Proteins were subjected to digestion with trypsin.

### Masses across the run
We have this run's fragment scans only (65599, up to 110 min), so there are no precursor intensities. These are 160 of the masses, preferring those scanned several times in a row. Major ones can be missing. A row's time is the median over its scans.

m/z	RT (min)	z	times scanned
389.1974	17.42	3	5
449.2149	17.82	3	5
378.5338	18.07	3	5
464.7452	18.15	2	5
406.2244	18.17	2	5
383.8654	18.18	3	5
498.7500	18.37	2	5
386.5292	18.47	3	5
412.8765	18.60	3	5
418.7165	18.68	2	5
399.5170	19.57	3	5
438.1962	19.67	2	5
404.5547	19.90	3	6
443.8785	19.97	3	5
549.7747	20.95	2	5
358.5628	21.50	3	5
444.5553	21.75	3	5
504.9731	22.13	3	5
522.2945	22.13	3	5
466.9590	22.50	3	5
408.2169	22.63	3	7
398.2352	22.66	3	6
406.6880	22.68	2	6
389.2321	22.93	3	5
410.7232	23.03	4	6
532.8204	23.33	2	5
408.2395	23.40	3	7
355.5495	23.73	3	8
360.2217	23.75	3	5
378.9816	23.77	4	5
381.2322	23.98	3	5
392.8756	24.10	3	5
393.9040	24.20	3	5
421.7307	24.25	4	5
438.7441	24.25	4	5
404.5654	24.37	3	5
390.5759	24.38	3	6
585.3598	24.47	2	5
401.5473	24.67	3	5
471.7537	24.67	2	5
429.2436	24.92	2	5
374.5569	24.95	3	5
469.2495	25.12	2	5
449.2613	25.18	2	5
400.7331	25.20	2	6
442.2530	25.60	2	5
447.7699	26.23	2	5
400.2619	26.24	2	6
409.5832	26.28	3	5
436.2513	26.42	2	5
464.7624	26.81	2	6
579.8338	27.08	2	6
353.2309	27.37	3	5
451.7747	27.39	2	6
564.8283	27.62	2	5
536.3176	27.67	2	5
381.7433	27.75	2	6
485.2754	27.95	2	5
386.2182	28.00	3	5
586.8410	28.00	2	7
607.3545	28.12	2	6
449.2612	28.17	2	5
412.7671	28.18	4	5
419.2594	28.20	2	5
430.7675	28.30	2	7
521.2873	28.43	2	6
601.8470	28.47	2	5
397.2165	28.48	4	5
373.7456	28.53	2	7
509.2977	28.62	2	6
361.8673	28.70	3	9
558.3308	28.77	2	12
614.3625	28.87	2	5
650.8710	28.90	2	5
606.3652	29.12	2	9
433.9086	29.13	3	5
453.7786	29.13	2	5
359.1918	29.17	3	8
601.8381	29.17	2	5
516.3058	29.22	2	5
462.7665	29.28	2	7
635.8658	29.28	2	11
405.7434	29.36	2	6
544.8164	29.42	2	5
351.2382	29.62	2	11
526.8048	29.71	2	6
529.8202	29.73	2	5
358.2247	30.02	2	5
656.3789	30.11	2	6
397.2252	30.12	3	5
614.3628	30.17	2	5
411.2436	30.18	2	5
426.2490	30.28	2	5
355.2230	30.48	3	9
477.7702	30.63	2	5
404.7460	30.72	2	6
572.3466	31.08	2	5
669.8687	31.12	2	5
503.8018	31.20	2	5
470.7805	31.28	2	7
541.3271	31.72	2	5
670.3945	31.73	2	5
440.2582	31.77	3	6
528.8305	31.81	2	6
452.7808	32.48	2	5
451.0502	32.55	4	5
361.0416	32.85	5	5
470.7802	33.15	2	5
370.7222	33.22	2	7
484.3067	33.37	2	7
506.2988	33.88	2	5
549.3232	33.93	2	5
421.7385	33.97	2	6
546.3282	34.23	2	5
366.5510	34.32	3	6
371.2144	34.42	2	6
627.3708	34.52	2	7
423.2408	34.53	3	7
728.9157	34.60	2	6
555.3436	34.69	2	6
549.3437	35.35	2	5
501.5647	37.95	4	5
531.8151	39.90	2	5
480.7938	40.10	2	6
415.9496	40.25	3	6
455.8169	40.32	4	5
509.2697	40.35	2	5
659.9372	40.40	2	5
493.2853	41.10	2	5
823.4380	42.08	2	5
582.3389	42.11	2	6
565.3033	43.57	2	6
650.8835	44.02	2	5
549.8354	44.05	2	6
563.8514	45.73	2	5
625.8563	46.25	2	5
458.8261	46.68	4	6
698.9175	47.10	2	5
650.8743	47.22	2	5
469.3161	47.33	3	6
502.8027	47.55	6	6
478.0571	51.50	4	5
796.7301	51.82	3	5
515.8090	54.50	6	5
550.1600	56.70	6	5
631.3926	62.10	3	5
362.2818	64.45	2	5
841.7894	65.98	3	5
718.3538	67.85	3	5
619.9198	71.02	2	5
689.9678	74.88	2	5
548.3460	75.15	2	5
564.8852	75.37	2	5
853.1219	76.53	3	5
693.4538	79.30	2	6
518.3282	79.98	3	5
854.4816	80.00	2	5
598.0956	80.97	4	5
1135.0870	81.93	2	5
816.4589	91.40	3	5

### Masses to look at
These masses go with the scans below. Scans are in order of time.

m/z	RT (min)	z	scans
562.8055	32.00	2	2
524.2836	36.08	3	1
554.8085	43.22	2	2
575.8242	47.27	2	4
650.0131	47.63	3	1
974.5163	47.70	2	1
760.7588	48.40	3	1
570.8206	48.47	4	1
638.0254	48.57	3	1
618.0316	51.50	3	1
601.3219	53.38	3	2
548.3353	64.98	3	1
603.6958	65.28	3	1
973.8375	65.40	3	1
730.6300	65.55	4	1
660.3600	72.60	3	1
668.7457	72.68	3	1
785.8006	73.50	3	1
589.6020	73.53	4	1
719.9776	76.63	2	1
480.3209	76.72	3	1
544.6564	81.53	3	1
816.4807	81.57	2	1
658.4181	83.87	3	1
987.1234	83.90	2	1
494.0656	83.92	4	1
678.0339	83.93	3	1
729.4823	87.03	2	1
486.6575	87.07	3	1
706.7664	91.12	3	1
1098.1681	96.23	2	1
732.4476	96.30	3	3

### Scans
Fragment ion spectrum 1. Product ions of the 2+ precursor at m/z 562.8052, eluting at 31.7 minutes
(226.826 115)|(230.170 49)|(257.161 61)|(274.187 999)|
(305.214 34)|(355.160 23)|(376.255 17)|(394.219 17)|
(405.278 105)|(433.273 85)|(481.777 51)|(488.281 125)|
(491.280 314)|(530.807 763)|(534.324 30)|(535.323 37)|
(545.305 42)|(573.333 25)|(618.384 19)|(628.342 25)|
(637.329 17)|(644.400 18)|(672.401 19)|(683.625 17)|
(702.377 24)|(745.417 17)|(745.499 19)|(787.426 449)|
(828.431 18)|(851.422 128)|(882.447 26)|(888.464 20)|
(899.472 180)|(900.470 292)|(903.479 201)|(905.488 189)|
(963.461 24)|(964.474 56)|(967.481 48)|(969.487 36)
Candidate peptides: {"(+304.21)-QM(+15.99)GVDVR": "95%"}
Peak assignments: 257.161 is y2-NH3, 274.187 is y2, 305.214 is cleaved tag, 405.278 is a1, 433.273 is b1, 488.281 is y4, 530.807 is precursor-CH4SO++, 545.305 is y5, 573.333 is b3-CH4SO, 628.342 is y6-CH4SO, 637.329 is b3, 672.401 is b4-CH4SO, 787.426 is b5-CH4SO, 851.422 is b5

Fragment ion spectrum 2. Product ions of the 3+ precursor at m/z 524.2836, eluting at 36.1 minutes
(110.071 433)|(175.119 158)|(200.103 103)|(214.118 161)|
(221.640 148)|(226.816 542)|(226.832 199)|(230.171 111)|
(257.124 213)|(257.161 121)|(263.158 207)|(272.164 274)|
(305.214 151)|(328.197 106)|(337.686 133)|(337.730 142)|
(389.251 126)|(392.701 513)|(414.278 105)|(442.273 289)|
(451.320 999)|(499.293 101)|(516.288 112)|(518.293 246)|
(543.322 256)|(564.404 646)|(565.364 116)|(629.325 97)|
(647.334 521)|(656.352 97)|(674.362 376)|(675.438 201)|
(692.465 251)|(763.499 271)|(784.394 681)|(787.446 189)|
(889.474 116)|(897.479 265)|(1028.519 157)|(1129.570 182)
Candidate peptides: {"(+304.21)-HTMIHEQ(+0.98)ITR": "99%"}
Peak assignments: 110.071 is Imm-H, 175.119 is y1, 221.640 is b1++, 263.158 is b2-H2O++, 272.164 is b2++, 305.214 is cleaved tag, 337.686 is b3++, 389.251 is y3, 392.701 is y6++, 414.278 is a1, 442.273 is b1, 518.293 is y4, 543.322 is b2, 629.325 is y5-H2O, 647.334 is y5, 656.352 is b3-H2O, 674.362 is b3, 784.394 is y6, 787.446 is b4, 897.479 is y7, 1028.519 is y8, 1129.570 is y9

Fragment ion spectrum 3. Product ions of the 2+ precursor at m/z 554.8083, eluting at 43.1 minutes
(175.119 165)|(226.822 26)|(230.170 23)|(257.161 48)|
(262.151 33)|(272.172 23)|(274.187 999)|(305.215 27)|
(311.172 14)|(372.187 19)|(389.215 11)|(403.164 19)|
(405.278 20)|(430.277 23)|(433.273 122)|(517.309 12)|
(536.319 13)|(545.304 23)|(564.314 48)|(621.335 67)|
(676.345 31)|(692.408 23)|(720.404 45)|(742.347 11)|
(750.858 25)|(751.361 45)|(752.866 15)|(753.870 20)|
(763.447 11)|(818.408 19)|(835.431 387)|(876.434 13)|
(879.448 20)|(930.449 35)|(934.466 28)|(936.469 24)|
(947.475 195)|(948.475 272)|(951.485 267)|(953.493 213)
Compared with scan 1, the neutral mass is about 15.99 Da lighter. Shared peaks include scan 1's b1, y2 and y5. Shifted by that mass: scan 1's b3 to 621.335, b5 to 835.431.
Candidate peptides: {"(+304.21)-QMGVDVR": "99%"}
Peak assignments: 175.119 is y1, 257.161 is y2-NH3, 274.187 is y2, 305.215 is cleaved tag, 372.187 is y3-NH3, 389.215 is y3, 403.164 is internal-MGVD, 405.278 is a1, 433.273 is b1, 536.319 is a2, 545.304 is y5, 564.314 is b2, 621.335 is b3, 676.345 is y6, 692.408 is a4, 720.404 is b4, 818.408 is b5-NH3, 835.431 is b5

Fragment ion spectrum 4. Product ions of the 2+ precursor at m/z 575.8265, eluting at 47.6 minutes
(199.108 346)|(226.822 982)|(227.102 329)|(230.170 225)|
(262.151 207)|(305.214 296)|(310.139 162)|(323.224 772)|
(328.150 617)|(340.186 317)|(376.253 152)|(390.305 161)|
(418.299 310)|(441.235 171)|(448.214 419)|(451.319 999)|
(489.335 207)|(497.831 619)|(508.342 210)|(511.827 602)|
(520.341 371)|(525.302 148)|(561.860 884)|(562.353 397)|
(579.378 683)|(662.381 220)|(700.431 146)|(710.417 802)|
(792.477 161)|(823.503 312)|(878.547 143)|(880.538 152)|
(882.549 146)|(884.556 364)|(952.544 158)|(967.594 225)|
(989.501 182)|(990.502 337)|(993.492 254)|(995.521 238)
Candidate peptides: {"TPELMQK(+304.21)": "99%"}
Peak assignments: 199.108 is b2, 305.214 is cleaved tag, 310.139 is b3-H2O, 328.150 is b3, 340.186 is internal-PEL, 441.235 is b4, 451.319 is y1, 525.302 is y6++, 562.353 is y2-NH3, 579.378 is y2, 710.417 is y3, 823.503 is y4, 952.544 is y5

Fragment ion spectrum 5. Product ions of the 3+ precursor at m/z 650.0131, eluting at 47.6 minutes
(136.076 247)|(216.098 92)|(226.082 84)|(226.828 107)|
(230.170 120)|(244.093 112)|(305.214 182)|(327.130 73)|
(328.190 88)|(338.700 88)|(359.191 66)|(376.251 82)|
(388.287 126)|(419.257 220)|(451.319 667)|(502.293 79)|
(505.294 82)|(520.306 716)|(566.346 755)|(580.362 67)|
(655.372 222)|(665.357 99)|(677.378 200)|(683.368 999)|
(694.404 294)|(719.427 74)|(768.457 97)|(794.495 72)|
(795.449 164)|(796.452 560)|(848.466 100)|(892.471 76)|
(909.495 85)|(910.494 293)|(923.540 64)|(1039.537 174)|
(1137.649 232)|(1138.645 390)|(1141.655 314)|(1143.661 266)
Candidate peptides: {"(+304.21)-NTYLNENTQDK(+304.21)": "99%"}
Peak assignments: 136.076 is Imm-Y, 216.098 is internal-NT, 226.082 is internal-NE-H2O, 244.093 is internal-NE, 305.214 is cleaved tag, 338.700 is y3-H2O++, 419.257 is b1, 451.319 is y1, 502.293 is b2-H2O, 520.306 is b2, 566.346 is y2, 655.372 is a3, 665.357 is b3-H2O, 677.378 is y3-NH3, 683.368 is b3, 694.404 is y3, 768.457 is a4, 795.449 is y4, 796.452 is b4, 909.495 is y5, 910.494 is b5, 1039.537 is b6

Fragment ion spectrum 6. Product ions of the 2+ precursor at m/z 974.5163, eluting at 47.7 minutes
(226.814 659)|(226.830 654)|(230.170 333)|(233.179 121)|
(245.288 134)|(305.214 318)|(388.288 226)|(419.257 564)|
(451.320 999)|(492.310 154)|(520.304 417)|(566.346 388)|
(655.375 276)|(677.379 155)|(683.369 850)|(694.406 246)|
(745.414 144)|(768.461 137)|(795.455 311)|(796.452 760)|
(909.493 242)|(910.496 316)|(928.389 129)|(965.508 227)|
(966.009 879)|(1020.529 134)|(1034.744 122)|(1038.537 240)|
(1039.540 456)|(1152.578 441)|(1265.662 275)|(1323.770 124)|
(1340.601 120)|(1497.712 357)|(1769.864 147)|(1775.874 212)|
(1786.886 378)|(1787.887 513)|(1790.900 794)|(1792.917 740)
Same neutral mass as scan 5, in a different charge state and at about the same time. Shared peaks include scan 5's b4, b5, b6, y1, y2, y3, y4 and y5.
Candidate peptides: {"(+304.21)-NTYLNENTQDK(+304.21)": "99%"}
Peak assignments: 305.214 is cleaved tag, 419.257 is b1, 451.320 is y1, 492.310 is a2, 520.304 is b2, 566.346 is y2, 655.375 is a3, 677.379 is y3-NH3, 683.369 is b3, 694.406 is y3, 768.461 is a4, 795.455 is y4, 796.452 is b4, 909.493 is y5, 910.496 is b5, 965.508 is precursor-H2O++, 966.009 is precursor-NH3++, 1020.529 is y6-H2O, 1038.537 is y6, 1039.540 is b6, 1152.578 is y7, 1265.662 is y8, 1497.712 is b10

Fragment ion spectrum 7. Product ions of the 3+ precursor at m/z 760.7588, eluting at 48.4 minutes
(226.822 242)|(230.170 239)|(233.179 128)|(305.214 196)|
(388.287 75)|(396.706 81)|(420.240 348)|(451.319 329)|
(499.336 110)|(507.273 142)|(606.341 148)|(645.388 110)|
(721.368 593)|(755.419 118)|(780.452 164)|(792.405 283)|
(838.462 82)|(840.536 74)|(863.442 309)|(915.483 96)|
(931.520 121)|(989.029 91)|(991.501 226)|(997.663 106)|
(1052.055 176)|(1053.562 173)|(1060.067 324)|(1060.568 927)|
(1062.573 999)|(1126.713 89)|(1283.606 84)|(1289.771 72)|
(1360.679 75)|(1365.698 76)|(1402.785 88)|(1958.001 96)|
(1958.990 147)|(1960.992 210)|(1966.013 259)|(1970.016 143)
Candidate peptides: {"(+304.21)-DSVDAAQYENK(+304.21)K(+304.21)": "99%"}
Peak assignments: 305.214 is cleaved tag, 420.240 is b1, 451.319 is y1, 499.336 is y3++, 507.273 is b2, 606.341 is b3, 645.388 is y5++, 721.368 is b4, 780.452 is y8++, 792.405 is b5, 863.442 is b6, 915.483 is b11++, 991.501 is b7, 997.663 is y3, 1126.713 is y4, 1283.606 is b9, 1289.771 is y5

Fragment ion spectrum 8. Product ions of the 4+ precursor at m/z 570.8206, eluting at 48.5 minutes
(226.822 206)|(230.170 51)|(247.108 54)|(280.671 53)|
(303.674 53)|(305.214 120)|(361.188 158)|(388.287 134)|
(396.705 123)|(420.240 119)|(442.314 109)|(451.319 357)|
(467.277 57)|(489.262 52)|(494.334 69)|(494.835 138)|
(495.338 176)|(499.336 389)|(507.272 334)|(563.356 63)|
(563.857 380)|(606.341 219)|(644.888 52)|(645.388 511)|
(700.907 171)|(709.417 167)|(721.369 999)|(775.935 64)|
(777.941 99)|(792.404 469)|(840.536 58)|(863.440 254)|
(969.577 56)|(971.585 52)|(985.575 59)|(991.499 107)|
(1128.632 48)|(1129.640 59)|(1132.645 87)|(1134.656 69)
The same neutral mass as scan 7, in a different charge state and at about the same time. Shared peaks include that scan's b3, b4, b5, b6, b7, y1, y3++ and y5++.
Candidate peptides: {"(+304.21)-DSVDAAQYENK(+304.21)K(+304.21)": "99%"}
Peak assignments: 305.214 is cleaved tag, 420.240 is b1, 442.314 is y2++, 451.319 is y1, 489.262 is b2-H2O, 499.336 is y3++, 507.272 is b2, 563.857 is y4++, 606.341 is b3, 645.388 is y5++, 700.907 is y6-NH3++, 709.417 is y6++, 721.369 is b4, 792.404 is b5, 863.440 is b6, 991.499 is b7

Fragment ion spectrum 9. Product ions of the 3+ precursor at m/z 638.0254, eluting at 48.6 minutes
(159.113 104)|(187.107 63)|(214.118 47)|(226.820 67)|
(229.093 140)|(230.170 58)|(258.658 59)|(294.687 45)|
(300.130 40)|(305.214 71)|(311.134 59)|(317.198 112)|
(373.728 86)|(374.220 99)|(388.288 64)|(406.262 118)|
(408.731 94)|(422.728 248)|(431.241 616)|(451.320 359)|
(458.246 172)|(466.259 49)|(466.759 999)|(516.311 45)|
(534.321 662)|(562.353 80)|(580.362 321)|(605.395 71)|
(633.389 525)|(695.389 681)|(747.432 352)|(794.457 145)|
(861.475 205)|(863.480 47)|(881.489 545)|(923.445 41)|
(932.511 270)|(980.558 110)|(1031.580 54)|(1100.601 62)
Candidate peptides: {"(+304.21)-TQVNNAVSVDEK(+304.21)": "99%"}
Peak assignments: 159.113 is internal-VS-CO, 187.107 is internal-VS, 214.118 is internal-VN, 229.093 is internal-NN, 300.130 is internal-NNA, 305.214 is cleaved tag, 406.262 is b1, 451.320 is y1, 516.311 is b2-H2O, 534.321 is b2, 562.353 is y2-H2O, 580.362 is y2, 605.395 is a3, 633.389 is b3, 695.389 is y3, 747.432 is b4, 794.457 is y4, 861.475 is b5, 863.480 is y5-H2O, 881.489 is y5, 932.511 is b6, 980.558 is y6, 1031.580 is b7, 1100.601 is b8-H2O

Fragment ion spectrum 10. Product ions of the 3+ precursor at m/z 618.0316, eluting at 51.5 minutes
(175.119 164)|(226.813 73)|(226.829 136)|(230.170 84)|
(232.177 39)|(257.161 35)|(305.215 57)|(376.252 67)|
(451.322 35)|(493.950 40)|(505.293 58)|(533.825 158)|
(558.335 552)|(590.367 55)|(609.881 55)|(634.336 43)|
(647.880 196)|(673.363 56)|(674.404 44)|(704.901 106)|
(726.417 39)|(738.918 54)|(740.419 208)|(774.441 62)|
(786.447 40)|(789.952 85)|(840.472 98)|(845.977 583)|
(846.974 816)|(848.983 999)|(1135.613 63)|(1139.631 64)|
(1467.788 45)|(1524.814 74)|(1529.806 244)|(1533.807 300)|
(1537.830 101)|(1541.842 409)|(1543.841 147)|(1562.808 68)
Candidate peptides: {"(+304.21)-AEEK(+304.21)IDNAVVR": "99%"}
Peak assignments: 175.119 is y1, 257.161 is y2-NH3, 305.215 is cleaved tag, 376.252 is b1, 505.293 is b2, 533.825 is b4++, 558.335 is y5, 590.367 is b5++, 609.881 is y8++, 634.336 is b3, 647.880 is b6++, 673.363 is y6, 674.404 is y9++, 704.901 is b7++, 738.918 is y10++, 740.419 is b8++, 786.447 is y7, 789.952 is b9++

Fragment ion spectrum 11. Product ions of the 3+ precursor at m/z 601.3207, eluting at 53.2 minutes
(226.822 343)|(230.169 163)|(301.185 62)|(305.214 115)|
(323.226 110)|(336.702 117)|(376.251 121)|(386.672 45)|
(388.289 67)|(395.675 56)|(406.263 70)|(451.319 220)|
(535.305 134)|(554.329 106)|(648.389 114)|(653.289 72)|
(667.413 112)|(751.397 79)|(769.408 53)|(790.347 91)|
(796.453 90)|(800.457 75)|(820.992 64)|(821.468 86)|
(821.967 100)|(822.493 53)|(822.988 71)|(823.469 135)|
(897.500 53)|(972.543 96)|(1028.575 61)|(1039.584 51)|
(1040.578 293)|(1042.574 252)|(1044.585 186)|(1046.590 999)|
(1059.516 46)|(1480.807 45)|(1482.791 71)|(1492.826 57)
Candidate peptides: {"(+304.21)-APQAAGVIHSDFER": "90%"}
Peak assignments: 305.214 is cleaved tag, 376.251 is b1, 386.672 is y6-H2O++, 395.675 is y6++, 653.289 is y5, 790.347 is y6, 800.457 is b6, 1059.516 is y9

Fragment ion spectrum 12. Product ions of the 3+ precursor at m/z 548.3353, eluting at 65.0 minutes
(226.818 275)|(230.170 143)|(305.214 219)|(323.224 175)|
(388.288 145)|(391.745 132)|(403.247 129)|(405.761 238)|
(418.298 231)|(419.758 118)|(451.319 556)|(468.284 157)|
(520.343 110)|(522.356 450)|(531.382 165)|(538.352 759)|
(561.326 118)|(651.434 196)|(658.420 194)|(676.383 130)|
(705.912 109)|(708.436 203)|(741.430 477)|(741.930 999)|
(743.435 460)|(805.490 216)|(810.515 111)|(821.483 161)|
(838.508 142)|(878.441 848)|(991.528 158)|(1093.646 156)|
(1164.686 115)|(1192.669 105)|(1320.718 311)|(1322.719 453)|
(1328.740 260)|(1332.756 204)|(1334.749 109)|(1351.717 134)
Candidate peptides: {"(+304.21)-RLTYPWAK(+304.21)": "98%"}
Peak assignments: 305.214 is cleaved tag, 403.247 is y4++, 419.758 is b4++, 451.319 is y1, 468.284 is b5++, 522.356 is y2, 561.326 is b6++, 658.420 is b3-NH3, 708.436 is y3, 805.490 is y4, 810.515 is a4, 821.483 is b4-NH3, 838.508 is b4, 1164.686 is y7-H2O, 1192.669 is b7

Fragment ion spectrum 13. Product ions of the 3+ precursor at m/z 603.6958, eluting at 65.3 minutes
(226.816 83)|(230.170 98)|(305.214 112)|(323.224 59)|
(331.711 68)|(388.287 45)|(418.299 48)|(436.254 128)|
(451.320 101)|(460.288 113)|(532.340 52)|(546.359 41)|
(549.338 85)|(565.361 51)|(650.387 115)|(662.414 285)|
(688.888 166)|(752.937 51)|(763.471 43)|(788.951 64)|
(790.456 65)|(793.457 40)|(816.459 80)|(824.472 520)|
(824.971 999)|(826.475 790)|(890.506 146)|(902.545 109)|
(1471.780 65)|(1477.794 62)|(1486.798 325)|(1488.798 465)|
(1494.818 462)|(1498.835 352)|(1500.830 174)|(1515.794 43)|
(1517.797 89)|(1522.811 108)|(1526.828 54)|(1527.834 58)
Candidate peptides: {"(+304.21)-MITLRPMPNK(+304.21)": "99%"}
Peak assignments: 305.214 is cleaved tag, 331.711 is y3++, 436.254 is b1, 451.320 is y1, 460.288 is b5++, 549.338 is b2, 565.361 is y2, 650.387 is b3, 662.414 is y3, 763.471 is b4, 793.457 is y4, 890.506 is y5, 902.545 is b5-NH3

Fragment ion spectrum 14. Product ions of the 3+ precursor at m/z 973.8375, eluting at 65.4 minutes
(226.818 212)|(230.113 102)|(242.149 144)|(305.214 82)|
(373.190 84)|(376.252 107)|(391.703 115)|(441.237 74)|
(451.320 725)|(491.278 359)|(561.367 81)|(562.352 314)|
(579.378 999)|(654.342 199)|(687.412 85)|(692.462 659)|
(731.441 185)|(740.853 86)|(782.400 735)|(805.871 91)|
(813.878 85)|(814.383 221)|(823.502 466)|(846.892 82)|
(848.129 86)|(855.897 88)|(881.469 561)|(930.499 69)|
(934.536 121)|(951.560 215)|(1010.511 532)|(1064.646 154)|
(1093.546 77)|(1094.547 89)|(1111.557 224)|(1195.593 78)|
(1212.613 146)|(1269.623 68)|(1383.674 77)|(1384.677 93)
Candidate peptides: {"(+304.21)-ADYQVETTGNNETQLQMIQK(+304.21)": "99%"}
Peak assignments: 230.113 is internal-TQ, 242.149 is internal-QL, 305.214 is cleaved tag, 373.190 is internal-LQM, 376.252 is b1, 451.320 is y1, 491.278 is b2, 561.367 is y2-H2O, 562.352 is y2-NH3, 579.378 is y2, 654.342 is b3, 692.462 is y3, 782.400 is b4, 823.502 is y4, 881.469 is b5, 934.536 is y5-NH3, 951.560 is y5, 1010.511 is b6, 1064.646 is y6, 1093.546 is b7-H2O, 1094.547 is b7-H2O 13C, 1111.557 is b7, 1212.613 is b8, 1269.623 is b9, 1383.674 is b10, 1384.677 is b10 13C

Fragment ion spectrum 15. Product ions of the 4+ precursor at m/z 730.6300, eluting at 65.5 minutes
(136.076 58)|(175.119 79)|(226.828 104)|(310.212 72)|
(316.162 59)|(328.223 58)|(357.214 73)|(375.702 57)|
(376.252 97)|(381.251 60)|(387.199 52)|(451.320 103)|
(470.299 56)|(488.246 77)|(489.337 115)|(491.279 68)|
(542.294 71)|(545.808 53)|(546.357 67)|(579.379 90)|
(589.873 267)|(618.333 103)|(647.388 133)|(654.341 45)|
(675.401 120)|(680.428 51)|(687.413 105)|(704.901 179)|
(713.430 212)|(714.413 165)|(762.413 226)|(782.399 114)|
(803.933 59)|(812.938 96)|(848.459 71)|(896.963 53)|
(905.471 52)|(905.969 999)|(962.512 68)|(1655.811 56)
The same neutral mass as scan 14, at another charge and at about the same time. Shared peaks include that scan's b1, b2, b3, b4, y1 and y2.
Candidate peptides: {"(+304.21)-ADYQVETTGNNETQLQMIQK(+304.21)": "90%"}
Peak assignments: 136.076 is Imm-Y, 376.252 is b1, 451.320 is y1, 491.279 is b2, 579.379 is y2, 654.341 is b3, 782.399 is b4

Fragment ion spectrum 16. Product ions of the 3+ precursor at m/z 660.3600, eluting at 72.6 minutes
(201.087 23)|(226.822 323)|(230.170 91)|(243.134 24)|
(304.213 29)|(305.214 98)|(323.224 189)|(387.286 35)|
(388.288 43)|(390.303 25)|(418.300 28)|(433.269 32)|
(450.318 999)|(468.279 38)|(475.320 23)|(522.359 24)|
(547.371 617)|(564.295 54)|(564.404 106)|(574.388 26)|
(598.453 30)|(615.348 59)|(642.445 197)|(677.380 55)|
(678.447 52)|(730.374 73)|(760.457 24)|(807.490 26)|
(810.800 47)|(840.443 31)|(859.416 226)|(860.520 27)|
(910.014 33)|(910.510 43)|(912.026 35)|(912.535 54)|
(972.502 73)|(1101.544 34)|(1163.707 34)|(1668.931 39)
Candidate peptides: {"(+304.21)-YFN(+0.98)ELEAENIK(+304.21)": "99%"}
Peak assignments: 305.214 is cleaved tag, 468.279 is b1, 564.404 is y2, 615.348 is b2, 678.447 is y3, 730.374 is b3, 807.490 is y4, 859.416 is b4, 860.520 is y5-H2O, 972.502 is b5, 1101.544 is b6

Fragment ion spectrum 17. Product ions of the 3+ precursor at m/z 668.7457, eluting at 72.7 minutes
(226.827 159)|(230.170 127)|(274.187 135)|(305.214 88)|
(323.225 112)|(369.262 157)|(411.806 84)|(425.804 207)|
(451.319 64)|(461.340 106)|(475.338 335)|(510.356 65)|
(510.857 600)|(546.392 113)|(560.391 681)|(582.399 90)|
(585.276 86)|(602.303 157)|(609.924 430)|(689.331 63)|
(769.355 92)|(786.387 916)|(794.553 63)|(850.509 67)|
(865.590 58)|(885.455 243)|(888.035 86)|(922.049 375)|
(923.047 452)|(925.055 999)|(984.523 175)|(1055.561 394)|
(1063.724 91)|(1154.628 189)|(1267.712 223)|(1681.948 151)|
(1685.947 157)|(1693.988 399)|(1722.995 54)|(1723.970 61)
Candidate peptides: {"(+304.21)-K(+304.21)LVAVVPSPSWGR": "99%"}
Peak assignments: 305.214 is cleaved tag, 369.262 is b1++, 425.804 is b2++, 475.338 is b3++, 510.857 is b4++, 560.391 is b5++, 585.276 is y5-NH3, 602.303 is y5, 609.924 is b6++, 689.331 is y6, 769.355 is y7-NH3, 786.387 is y7, 885.455 is y8, 984.523 is y9, 1055.561 is y10, 1154.628 is y11, 1267.712 is y12

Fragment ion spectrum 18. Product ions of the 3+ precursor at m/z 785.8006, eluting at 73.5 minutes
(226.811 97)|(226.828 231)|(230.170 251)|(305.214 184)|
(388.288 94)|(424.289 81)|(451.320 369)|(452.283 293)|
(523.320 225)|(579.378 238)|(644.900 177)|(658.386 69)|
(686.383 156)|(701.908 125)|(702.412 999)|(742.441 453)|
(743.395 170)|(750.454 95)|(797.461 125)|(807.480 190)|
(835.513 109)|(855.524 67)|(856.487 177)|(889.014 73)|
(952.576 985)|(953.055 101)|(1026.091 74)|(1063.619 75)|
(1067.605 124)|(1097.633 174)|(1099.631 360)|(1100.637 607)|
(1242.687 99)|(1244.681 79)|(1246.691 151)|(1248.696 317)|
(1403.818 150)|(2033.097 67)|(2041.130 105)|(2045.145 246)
Candidate peptides: {"(+304.21)-FAYGIK(+304.21)DPIYQK(+304.21)": "99%"}
Peak assignments: 305.214 is cleaved tag, 424.289 is a1, 451.320 is y1, 452.283 is b1, 523.320 is b2, 579.378 is y2, 644.900 is b6++, 658.386 is a3, 686.383 is b3, 702.412 is b7++, 742.441 is y3, 750.454 is y7++, 807.480 is b9++, 835.513 is y9++, 855.524 is y4, 856.487 is b5, 889.014 is b10++, 952.576 is y5, 1067.605 is y6, 1403.818 is b7

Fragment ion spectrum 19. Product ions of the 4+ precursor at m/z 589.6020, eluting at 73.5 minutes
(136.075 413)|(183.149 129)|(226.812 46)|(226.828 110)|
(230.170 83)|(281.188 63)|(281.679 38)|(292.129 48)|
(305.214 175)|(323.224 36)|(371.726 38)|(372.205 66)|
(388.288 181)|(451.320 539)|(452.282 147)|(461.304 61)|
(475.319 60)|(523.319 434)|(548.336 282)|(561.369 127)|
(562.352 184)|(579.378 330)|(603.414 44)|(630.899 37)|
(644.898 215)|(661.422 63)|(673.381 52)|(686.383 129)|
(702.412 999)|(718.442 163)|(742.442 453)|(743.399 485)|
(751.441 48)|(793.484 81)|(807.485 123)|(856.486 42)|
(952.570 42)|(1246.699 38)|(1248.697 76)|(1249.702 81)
Same neutral mass as scan 18, at another charge and at about the same time. The peaks in common include that scan's b5, b6++, b7++, b9++, y1, y2, y3 and y5.
Candidate peptides: {"(+304.21)-FAYGIK(+304.21)DPIYQK(+304.21)": "99%"}
Peak assignments: 136.075 is Imm-Y, 281.679 is y2-NH3++, 292.129 is internal-YQ, 305.214 is cleaved tag, 371.726 is y3++, 451.320 is y1, 452.282 is b1, 523.319 is b2, 548.336 is internal-K(+304.21)D, 561.369 is y2-H2O, 562.352 is y2-NH3, 579.378 is y2, 603.414 is internal-GIK(+304.21), 644.898 is b6++, 661.422 is internal-IK(+304.21)D, 686.383 is b3, 702.412 is b7++, 718.442 is internal-GIK(+304.21)D, 742.442 is y3, 743.399 is b4, 807.485 is b9++, 856.486 is b5, 952.570 is y5

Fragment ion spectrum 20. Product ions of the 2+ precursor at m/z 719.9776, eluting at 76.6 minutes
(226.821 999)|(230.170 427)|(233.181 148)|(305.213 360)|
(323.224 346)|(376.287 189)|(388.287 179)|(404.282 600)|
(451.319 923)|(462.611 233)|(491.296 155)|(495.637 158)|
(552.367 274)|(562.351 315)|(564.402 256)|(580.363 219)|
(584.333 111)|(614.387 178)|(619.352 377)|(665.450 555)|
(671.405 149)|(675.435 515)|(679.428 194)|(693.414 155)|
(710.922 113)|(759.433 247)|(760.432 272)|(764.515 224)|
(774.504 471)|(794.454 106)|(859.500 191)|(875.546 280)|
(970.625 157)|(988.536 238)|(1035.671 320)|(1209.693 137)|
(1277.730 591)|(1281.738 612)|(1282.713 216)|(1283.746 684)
Candidate peptides: {"(+304.21)-VSALVTLK(+304.21)": "99%"}
Peak assignments: 305.213 is cleaved tag, 376.287 is a1, 404.282 is b1, 451.319 is y1, 562.351 is b3, 564.402 is y2, 665.450 is y3, 675.435 is b4, 764.515 is y4, 774.504 is b5, 875.546 is b6, 970.625 is b7-H2O, 1035.671 is y7

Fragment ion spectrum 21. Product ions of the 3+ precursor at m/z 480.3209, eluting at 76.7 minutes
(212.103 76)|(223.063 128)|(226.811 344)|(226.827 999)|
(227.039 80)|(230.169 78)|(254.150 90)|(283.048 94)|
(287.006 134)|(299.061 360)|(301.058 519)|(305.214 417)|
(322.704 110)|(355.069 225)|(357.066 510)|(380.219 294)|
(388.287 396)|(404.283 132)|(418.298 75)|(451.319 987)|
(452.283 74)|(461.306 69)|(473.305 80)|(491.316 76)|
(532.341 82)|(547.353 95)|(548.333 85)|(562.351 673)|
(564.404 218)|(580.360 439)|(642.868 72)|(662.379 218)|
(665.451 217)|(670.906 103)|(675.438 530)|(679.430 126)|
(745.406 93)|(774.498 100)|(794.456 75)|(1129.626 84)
Same neutral mass as scan 20, at another charge and at about the same time. Shared peaks include scan 20's b1, b3, b4, b5, y1, y2 and y3.
Candidate peptides: {"(+304.21)-VSALVTLK(+304.21)": "99%"}
Peak assignments: 305.214 is cleaved tag, 404.283 is b1, 451.319 is y1, 473.305 is b2-H2O, 491.316 is b2, 562.351 is b3, 564.404 is y2, 665.451 is y3, 675.438 is b4, 774.498 is b5

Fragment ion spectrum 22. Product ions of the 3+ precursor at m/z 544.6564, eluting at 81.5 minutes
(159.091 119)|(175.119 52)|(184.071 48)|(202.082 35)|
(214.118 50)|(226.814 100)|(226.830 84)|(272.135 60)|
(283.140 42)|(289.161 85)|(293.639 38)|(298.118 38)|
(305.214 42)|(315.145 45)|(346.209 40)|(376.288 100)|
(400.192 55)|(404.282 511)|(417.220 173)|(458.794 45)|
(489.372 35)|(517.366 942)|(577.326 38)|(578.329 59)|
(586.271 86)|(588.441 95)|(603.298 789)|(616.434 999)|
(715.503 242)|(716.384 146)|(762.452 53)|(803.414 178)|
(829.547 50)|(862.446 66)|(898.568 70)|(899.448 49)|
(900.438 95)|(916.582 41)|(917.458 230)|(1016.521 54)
Candidate peptides: {"(+304.21)-VLVVNSIWQNR": "99%"}
Peak assignments: 159.091 is Imm-W, 175.119 is y1, 184.071 is internal-NS-H2O, 202.082 is internal-NS, 214.118 is internal-VN, 272.135 is y2-NH3, 289.161 is y2, 293.639 is y4-NH3++, 305.214 is cleaved tag, 315.145 is internal-WQ, 376.288 is a1, 400.192 is y3-NH3, 404.282 is b1, 417.220 is y3, 489.372 is a2, 517.366 is b2, 586.271 is y4-NH3, 588.441 is a3, 603.298 is y4, 616.434 is b3, 715.503 is b4, 716.384 is y5, 803.414 is y6, 829.547 is b5, 898.568 is b6-H2O, 899.448 is y7-H2O, 900.438 is y7-NH3, 916.582 is b6, 917.458 is y7, 1016.521 is y8

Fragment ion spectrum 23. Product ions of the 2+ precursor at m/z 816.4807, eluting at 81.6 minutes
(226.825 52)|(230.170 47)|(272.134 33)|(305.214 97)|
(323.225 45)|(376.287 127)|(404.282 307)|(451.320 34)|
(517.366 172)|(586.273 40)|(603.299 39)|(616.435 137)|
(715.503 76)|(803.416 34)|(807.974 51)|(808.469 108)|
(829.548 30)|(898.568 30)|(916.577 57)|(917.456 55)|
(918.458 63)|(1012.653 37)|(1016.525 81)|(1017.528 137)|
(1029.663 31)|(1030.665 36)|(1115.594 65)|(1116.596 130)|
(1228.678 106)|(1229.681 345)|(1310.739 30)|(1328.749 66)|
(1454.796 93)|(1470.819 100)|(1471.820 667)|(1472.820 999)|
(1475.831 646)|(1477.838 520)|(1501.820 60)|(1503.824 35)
Same neutral mass as scan 22, at another charge and at about the same time. The peaks in common include scan 22's b3, b4, b5, b6, y4, y6, y7 and y8.
Candidate peptides: {"(+304.21)-VLVVNSIWQNR": "99%"}
Peak assignments: 272.134 is y2-NH3, 305.214 is cleaved tag, 376.287 is a1, 404.282 is b1, 517.366 is b2, 586.273 is y4-NH3, 603.299 is y4, 616.435 is b3, 715.503 is b4, 803.416 is y6, 807.974 is precursor-NH3++, 829.548 is b5, 898.568 is b6-H2O, 916.577 is b6, 917.456 is y7, 918.458 is y7 13C, 1016.525 is y8, 1029.663 is b7, 1030.665 is b7 13C, 1115.594 is y9, 1228.678 is y10

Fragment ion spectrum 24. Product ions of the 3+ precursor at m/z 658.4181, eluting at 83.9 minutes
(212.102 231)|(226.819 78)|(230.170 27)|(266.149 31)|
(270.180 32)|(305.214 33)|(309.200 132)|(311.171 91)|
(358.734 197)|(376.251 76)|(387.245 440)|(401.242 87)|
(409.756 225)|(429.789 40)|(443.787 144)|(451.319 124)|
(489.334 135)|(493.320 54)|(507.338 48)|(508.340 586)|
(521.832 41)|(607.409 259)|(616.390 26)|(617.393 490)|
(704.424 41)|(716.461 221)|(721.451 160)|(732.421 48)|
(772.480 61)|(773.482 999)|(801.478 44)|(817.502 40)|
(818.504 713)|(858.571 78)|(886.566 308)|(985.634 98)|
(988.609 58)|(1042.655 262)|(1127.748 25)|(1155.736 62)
Candidate peptides: {"(+304.21)-ALQVGIVGLPNVGK(+304.21)": "99%"}
Peak assignments: 212.102 is internal-PN, 270.180 is internal-VGI, 305.214 is cleaved tag, 311.171 is internal-PNV, 376.251 is b1, 401.242 is y5-NH3++, 409.756 is y5++, 451.319 is y1, 489.334 is b2, 508.340 is y2, 607.409 is y3, 617.393 is b3, 704.424 is y4-NH3, 716.461 is b4, 721.451 is y4, 773.482 is b5, 801.478 is y5-NH3, 818.504 is y5, 858.571 is a6, 886.566 is b6, 985.634 is b7, 988.609 is y7, 1042.655 is b8, 1127.748 is a9, 1155.736 is b9

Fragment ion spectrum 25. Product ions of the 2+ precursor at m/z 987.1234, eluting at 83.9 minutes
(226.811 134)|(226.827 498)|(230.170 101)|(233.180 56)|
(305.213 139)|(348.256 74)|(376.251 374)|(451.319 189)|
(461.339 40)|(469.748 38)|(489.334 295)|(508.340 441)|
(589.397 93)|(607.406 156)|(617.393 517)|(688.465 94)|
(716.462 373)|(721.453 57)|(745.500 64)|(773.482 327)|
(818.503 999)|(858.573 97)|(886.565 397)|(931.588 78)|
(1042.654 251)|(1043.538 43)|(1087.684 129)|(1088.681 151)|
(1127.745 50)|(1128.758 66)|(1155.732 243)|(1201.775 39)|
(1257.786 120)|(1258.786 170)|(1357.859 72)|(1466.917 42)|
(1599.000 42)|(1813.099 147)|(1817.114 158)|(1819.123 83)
Same neutral mass as scan 24, in a different charge state and at about the same time. The peaks in common include that scan's b6, b8, b9, y1, y2, y3, y4 and y5.
Candidate peptides: {"(+304.21)-ALQVGIVGLPNVGK(+304.21)": "99%"}
Peak assignments: 305.213 is cleaved tag, 348.256 is a1, 376.251 is b1, 451.319 is y1, 461.339 is a2, 489.334 is b2, 508.340 is y2, 589.397 is a3, 607.406 is y3, 617.393 is b3, 688.465 is a4, 716.462 is b4, 721.453 is y4, 773.482 is b5, 818.503 is y5, 858.573 is a6, 886.565 is b6, 931.588 is y6, 1042.654 is b8, 1087.684 is y8, 1088.681 is y8 13C, 1127.745 is a9, 1155.732 is b9, 1257.786 is y10, 1258.786 is y10 13C

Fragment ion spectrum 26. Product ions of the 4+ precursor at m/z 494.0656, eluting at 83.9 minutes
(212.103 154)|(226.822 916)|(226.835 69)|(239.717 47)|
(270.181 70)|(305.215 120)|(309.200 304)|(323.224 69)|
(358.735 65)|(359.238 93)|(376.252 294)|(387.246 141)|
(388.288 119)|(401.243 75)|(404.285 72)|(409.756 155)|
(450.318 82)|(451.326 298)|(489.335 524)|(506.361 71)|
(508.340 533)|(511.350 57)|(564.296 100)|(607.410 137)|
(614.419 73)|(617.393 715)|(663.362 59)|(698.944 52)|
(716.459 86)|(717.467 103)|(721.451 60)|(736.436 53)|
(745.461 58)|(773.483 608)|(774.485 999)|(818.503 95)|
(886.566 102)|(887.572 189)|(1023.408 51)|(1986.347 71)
The same neutral mass as scan 24, in a different charge state and at about the same time. Recurring here: scan 24's b4, b5, b6, y2, y3, y4, y5 and y5++.
Candidate peptides: {"(+304.21)-ALQVGIVGLPNVGK(+304.21)": "99%"}
Peak assignments: 212.103 is internal-PN, 270.181 is internal-VGI, 305.215 is cleaved tag, 376.252 is b1, 401.243 is y5-NH3++, 409.756 is y5++, 489.335 is b2, 508.340 is y2, 607.410 is y3, 617.393 is b3, 716.459 is b4, 721.451 is y4, 773.483 is b5, 818.503 is y5, 886.566 is b6

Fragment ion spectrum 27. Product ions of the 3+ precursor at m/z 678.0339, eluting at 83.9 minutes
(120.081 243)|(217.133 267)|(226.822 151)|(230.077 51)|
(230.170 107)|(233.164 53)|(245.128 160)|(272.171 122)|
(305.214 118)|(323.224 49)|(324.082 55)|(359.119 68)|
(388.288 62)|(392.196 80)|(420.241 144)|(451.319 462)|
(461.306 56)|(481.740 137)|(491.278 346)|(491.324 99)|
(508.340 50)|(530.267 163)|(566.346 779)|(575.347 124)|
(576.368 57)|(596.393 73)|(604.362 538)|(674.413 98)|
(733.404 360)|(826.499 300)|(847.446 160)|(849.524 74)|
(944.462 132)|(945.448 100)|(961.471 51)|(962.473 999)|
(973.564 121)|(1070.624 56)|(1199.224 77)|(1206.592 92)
Candidate peptides: {"(+304.21)-DALENDPFFLDK(+304.21)": "99%"}
Peak assignments: 120.081 is Imm-F, 217.133 is internal-PF-CO, 230.077 is internal-ND, 245.128 is internal-PF, 305.214 is cleaved tag, 359.119 is internal-END, 392.196 is internal-PFF, 420.241 is b1, 451.319 is y1, 491.278 is b2, 566.346 is y2, 576.368 is a3, 604.362 is b3, 733.404 is b4, 826.499 is y4, 847.446 is b5, 944.462 is b6-H2O, 945.448 is b6-NH3, 962.473 is b6, 973.564 is y5, 1070.624 is y6, 1206.592 is b8

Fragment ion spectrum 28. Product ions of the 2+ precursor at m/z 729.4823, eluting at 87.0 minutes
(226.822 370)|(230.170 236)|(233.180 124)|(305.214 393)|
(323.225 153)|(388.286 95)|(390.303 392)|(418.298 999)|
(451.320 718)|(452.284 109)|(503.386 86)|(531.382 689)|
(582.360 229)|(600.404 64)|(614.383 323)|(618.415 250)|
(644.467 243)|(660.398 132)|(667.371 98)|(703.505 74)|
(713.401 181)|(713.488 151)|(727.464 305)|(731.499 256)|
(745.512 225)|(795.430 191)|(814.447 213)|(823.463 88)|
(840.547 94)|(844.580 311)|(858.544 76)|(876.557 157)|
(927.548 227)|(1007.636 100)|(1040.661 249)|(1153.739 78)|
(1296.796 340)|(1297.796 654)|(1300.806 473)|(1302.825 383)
Candidate peptides: {"(+304.21)-IISILYK(+304.21)": "99%"}
Peak assignments: 305.214 is cleaved tag, 390.303 is a1, 418.298 is b1, 451.320 is y1, 503.386 is a2, 531.382 is b2, 600.404 is b3-H2O, 614.383 is y2, 618.415 is b3, 703.505 is a4, 713.488 is b4-H2O, 727.464 is y3, 731.499 is b4, 840.547 is y4, 844.580 is b5, 1007.636 is b6, 1040.661 is y6
Probable second peptide in the scan: (+304.21)-LILTMMK(+304.21) (2+, m/z 729.46): 582.360 is y2, 644.467 is b3, 713.401 is y3, 745.512 is b4, 814.447 is y4, 876.557 is b5

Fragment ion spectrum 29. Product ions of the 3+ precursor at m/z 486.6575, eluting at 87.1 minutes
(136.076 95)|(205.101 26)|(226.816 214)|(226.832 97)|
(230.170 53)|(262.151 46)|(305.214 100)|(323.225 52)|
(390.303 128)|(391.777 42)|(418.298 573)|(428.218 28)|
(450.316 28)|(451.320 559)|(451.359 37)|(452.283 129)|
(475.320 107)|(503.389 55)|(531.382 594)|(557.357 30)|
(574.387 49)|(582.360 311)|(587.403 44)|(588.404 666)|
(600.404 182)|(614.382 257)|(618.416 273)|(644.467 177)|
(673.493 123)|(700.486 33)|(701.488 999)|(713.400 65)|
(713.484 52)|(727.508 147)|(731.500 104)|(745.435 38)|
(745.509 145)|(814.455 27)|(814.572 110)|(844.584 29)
The same neutral mass as scan 28, at another charge and at about the same time. Shared peaks include that scan's b1, b2, b3, b4, b5, y1 and y2.
Candidate peptides: {"(+304.21)-IISILYK(+304.21)": "99%"}
Peak assignments: 136.076 is Imm-Y, 305.214 is cleaved tag, 390.303 is a1, 418.298 is b1, 451.320 is y1, 503.389 is a2, 531.382 is b2, 600.404 is b3-H2O, 614.382 is y2, 618.416 is b3, 713.484 is b4-H2O, 731.500 is b4, 844.584 is b5

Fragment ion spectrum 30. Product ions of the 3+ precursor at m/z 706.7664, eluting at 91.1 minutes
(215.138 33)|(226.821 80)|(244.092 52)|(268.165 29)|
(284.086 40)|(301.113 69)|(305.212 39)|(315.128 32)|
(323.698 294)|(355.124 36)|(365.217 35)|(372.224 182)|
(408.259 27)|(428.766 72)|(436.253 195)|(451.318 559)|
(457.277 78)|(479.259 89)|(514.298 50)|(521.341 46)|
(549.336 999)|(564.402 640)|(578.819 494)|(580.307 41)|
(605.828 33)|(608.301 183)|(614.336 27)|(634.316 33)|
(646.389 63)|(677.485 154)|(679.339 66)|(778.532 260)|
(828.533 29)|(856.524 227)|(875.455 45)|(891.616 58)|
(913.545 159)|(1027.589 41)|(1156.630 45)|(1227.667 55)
Candidate peptides: {"(+304.21)-MLPPLGNEAITLLK(+304.21)": "99%"}
Peak assignments: 215.138 is internal-IT, 244.092 is internal-NE, 268.165 is internal-PLG, 301.113 is internal-GNE, 305.212 is cleaved tag, 315.128 is internal-NEA, 365.217 is internal-PPLG, 408.259 is a1, 436.253 is b1, 451.318 is y1, 479.259 is internal-PPLGN, 521.341 is a2, 549.336 is b2, 564.402 is y2, 608.301 is internal-PPLGNE, 646.389 is b3, 677.485 is y3, 778.532 is y4, 828.533 is a5, 856.524 is b5, 891.616 is y5, 913.545 is b6, 1027.589 is b7, 1156.630 is b8, 1227.667 is b9

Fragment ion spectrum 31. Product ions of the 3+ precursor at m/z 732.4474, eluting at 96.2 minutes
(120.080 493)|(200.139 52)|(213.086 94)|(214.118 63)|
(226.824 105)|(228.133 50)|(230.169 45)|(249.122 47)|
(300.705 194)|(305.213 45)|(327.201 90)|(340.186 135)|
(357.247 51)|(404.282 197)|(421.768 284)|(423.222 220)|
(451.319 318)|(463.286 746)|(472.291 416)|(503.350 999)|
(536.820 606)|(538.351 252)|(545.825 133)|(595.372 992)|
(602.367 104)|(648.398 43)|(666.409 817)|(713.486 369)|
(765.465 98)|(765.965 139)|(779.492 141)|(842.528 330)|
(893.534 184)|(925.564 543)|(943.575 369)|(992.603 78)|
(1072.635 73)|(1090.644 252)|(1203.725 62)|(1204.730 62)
Candidate peptides: {"(+304.21)-VVPLETFIVNLAGSK(+304.21)": "99%"}
Peak assignments: 120.080 is Imm-F, 200.139 is internal-NL-CO, 214.118 is internal-VN, 228.133 is internal-NL, 249.122 is internal-TF, 305.213 is cleaved tag, 327.201 is internal-IVN, 340.186 is internal-PLE, 404.282 is b1, 451.319 is y1, 503.350 is b2, 538.351 is y2, 595.372 is y3, 648.398 is y4-H2O, 666.409 is y4, 713.486 is b4, 779.492 is y5, 842.528 is b5, 893.534 is y6, 925.564 is b6-H2O, 943.575 is b6, 992.603 is y7, 1072.635 is b7-H2O, 1090.644 is b7, 1203.725 is b8, 1204.730 is b8 13C

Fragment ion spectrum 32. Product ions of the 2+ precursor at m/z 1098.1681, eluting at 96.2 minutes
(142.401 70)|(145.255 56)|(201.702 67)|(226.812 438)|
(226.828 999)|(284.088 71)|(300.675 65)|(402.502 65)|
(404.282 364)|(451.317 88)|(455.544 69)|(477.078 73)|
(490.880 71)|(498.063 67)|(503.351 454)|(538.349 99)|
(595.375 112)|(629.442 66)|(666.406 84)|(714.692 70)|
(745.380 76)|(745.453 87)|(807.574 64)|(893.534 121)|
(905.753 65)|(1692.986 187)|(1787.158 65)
Same neutral mass as scan 31, in a different charge state and at about the same time. Shared peaks include that scan's b1, b2, y1, y2, y3, y4 and y6.
Candidate peptides: {"(+304.21)-VVPLETFIVNLAGSK(+304.21)": "99%"}
Peak assignments: 404.282 is b1, 451.317 is y1, 503.351 is b2, 538.349 is y2, 595.375 is y3, 666.406 is y4, 893.534 is y6, 1692.986 is y13

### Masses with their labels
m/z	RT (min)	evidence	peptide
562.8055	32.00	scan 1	(+304.21)-QM(+15.99)GVDVR
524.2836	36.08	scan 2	(+304.21)-HTMIHEQ(+0.98)ITR
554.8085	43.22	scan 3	(+304.21)-QMGVDVR
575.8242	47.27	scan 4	TPELMQK(+304.21)
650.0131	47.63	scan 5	(+304.21)-NTYLNENTQDK(+304.21)
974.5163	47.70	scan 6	(+304.21)-NTYLNENTQDK(+304.21)
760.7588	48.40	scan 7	(+304.21)-DSVDAAQYENK(+304.21)K(+304.21)
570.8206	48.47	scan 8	(+304.21)-DSVDAAQYENK(+304.21)K(+304.21)
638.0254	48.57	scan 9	(+304.21)-TQVNNAVSVDEK(+304.21)
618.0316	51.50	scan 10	(+304.21)-AEEK(+304.21)IDNAVVR
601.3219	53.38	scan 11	(+304.21)-APQAAGVIHSDFER
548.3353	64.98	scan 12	(+304.21)-RLTYPWAK(+304.21)
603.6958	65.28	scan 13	(+304.21)-MITLRPMPNK(+304.21)
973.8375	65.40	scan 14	(+304.21)-ADYQVETTGNNETQLQMIQK(+304.21)
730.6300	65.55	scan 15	(+304.21)-ADYQVETTGNNETQLQMIQK(+304.21)
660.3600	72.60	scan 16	(+304.21)-YFN(+0.98)ELEAENIK(+304.21)
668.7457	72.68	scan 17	(+304.21)-K(+304.21)LVAVVPSPSWGR
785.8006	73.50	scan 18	(+304.21)-FAYGIK(+304.21)DPIYQK(+304.21)
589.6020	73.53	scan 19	(+304.21)-FAYGIK(+304.21)DPIYQK(+304.21)
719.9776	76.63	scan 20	(+304.21)-VSALVTLK(+304.21)
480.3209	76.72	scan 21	(+304.21)-VSALVTLK(+304.21)
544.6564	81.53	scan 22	(+304.21)-VLVVNSIWQNR
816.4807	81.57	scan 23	(+304.21)-VLVVNSIWQNR
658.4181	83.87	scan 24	(+304.21)-ALQVGIVGLPNVGK(+304.21)
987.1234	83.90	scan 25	(+304.21)-ALQVGIVGLPNVGK(+304.21)
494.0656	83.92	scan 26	(+304.21)-ALQVGIVGLPNVGK(+304.21)
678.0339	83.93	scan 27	(+304.21)-DALENDPFFLDK(+304.21)
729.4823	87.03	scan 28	(+304.21)-IISILYK(+304.21)
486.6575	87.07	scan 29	(+304.21)-IISILYK(+304.21)
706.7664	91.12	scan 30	(+304.21)-MLPPLGNEAITLLK(+304.21)
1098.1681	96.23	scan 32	(+304.21)-VVPLETFIVNLAGSK(+304.21)
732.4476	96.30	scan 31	(+304.21)-VVPLETFIVNLAGSK(+304.21)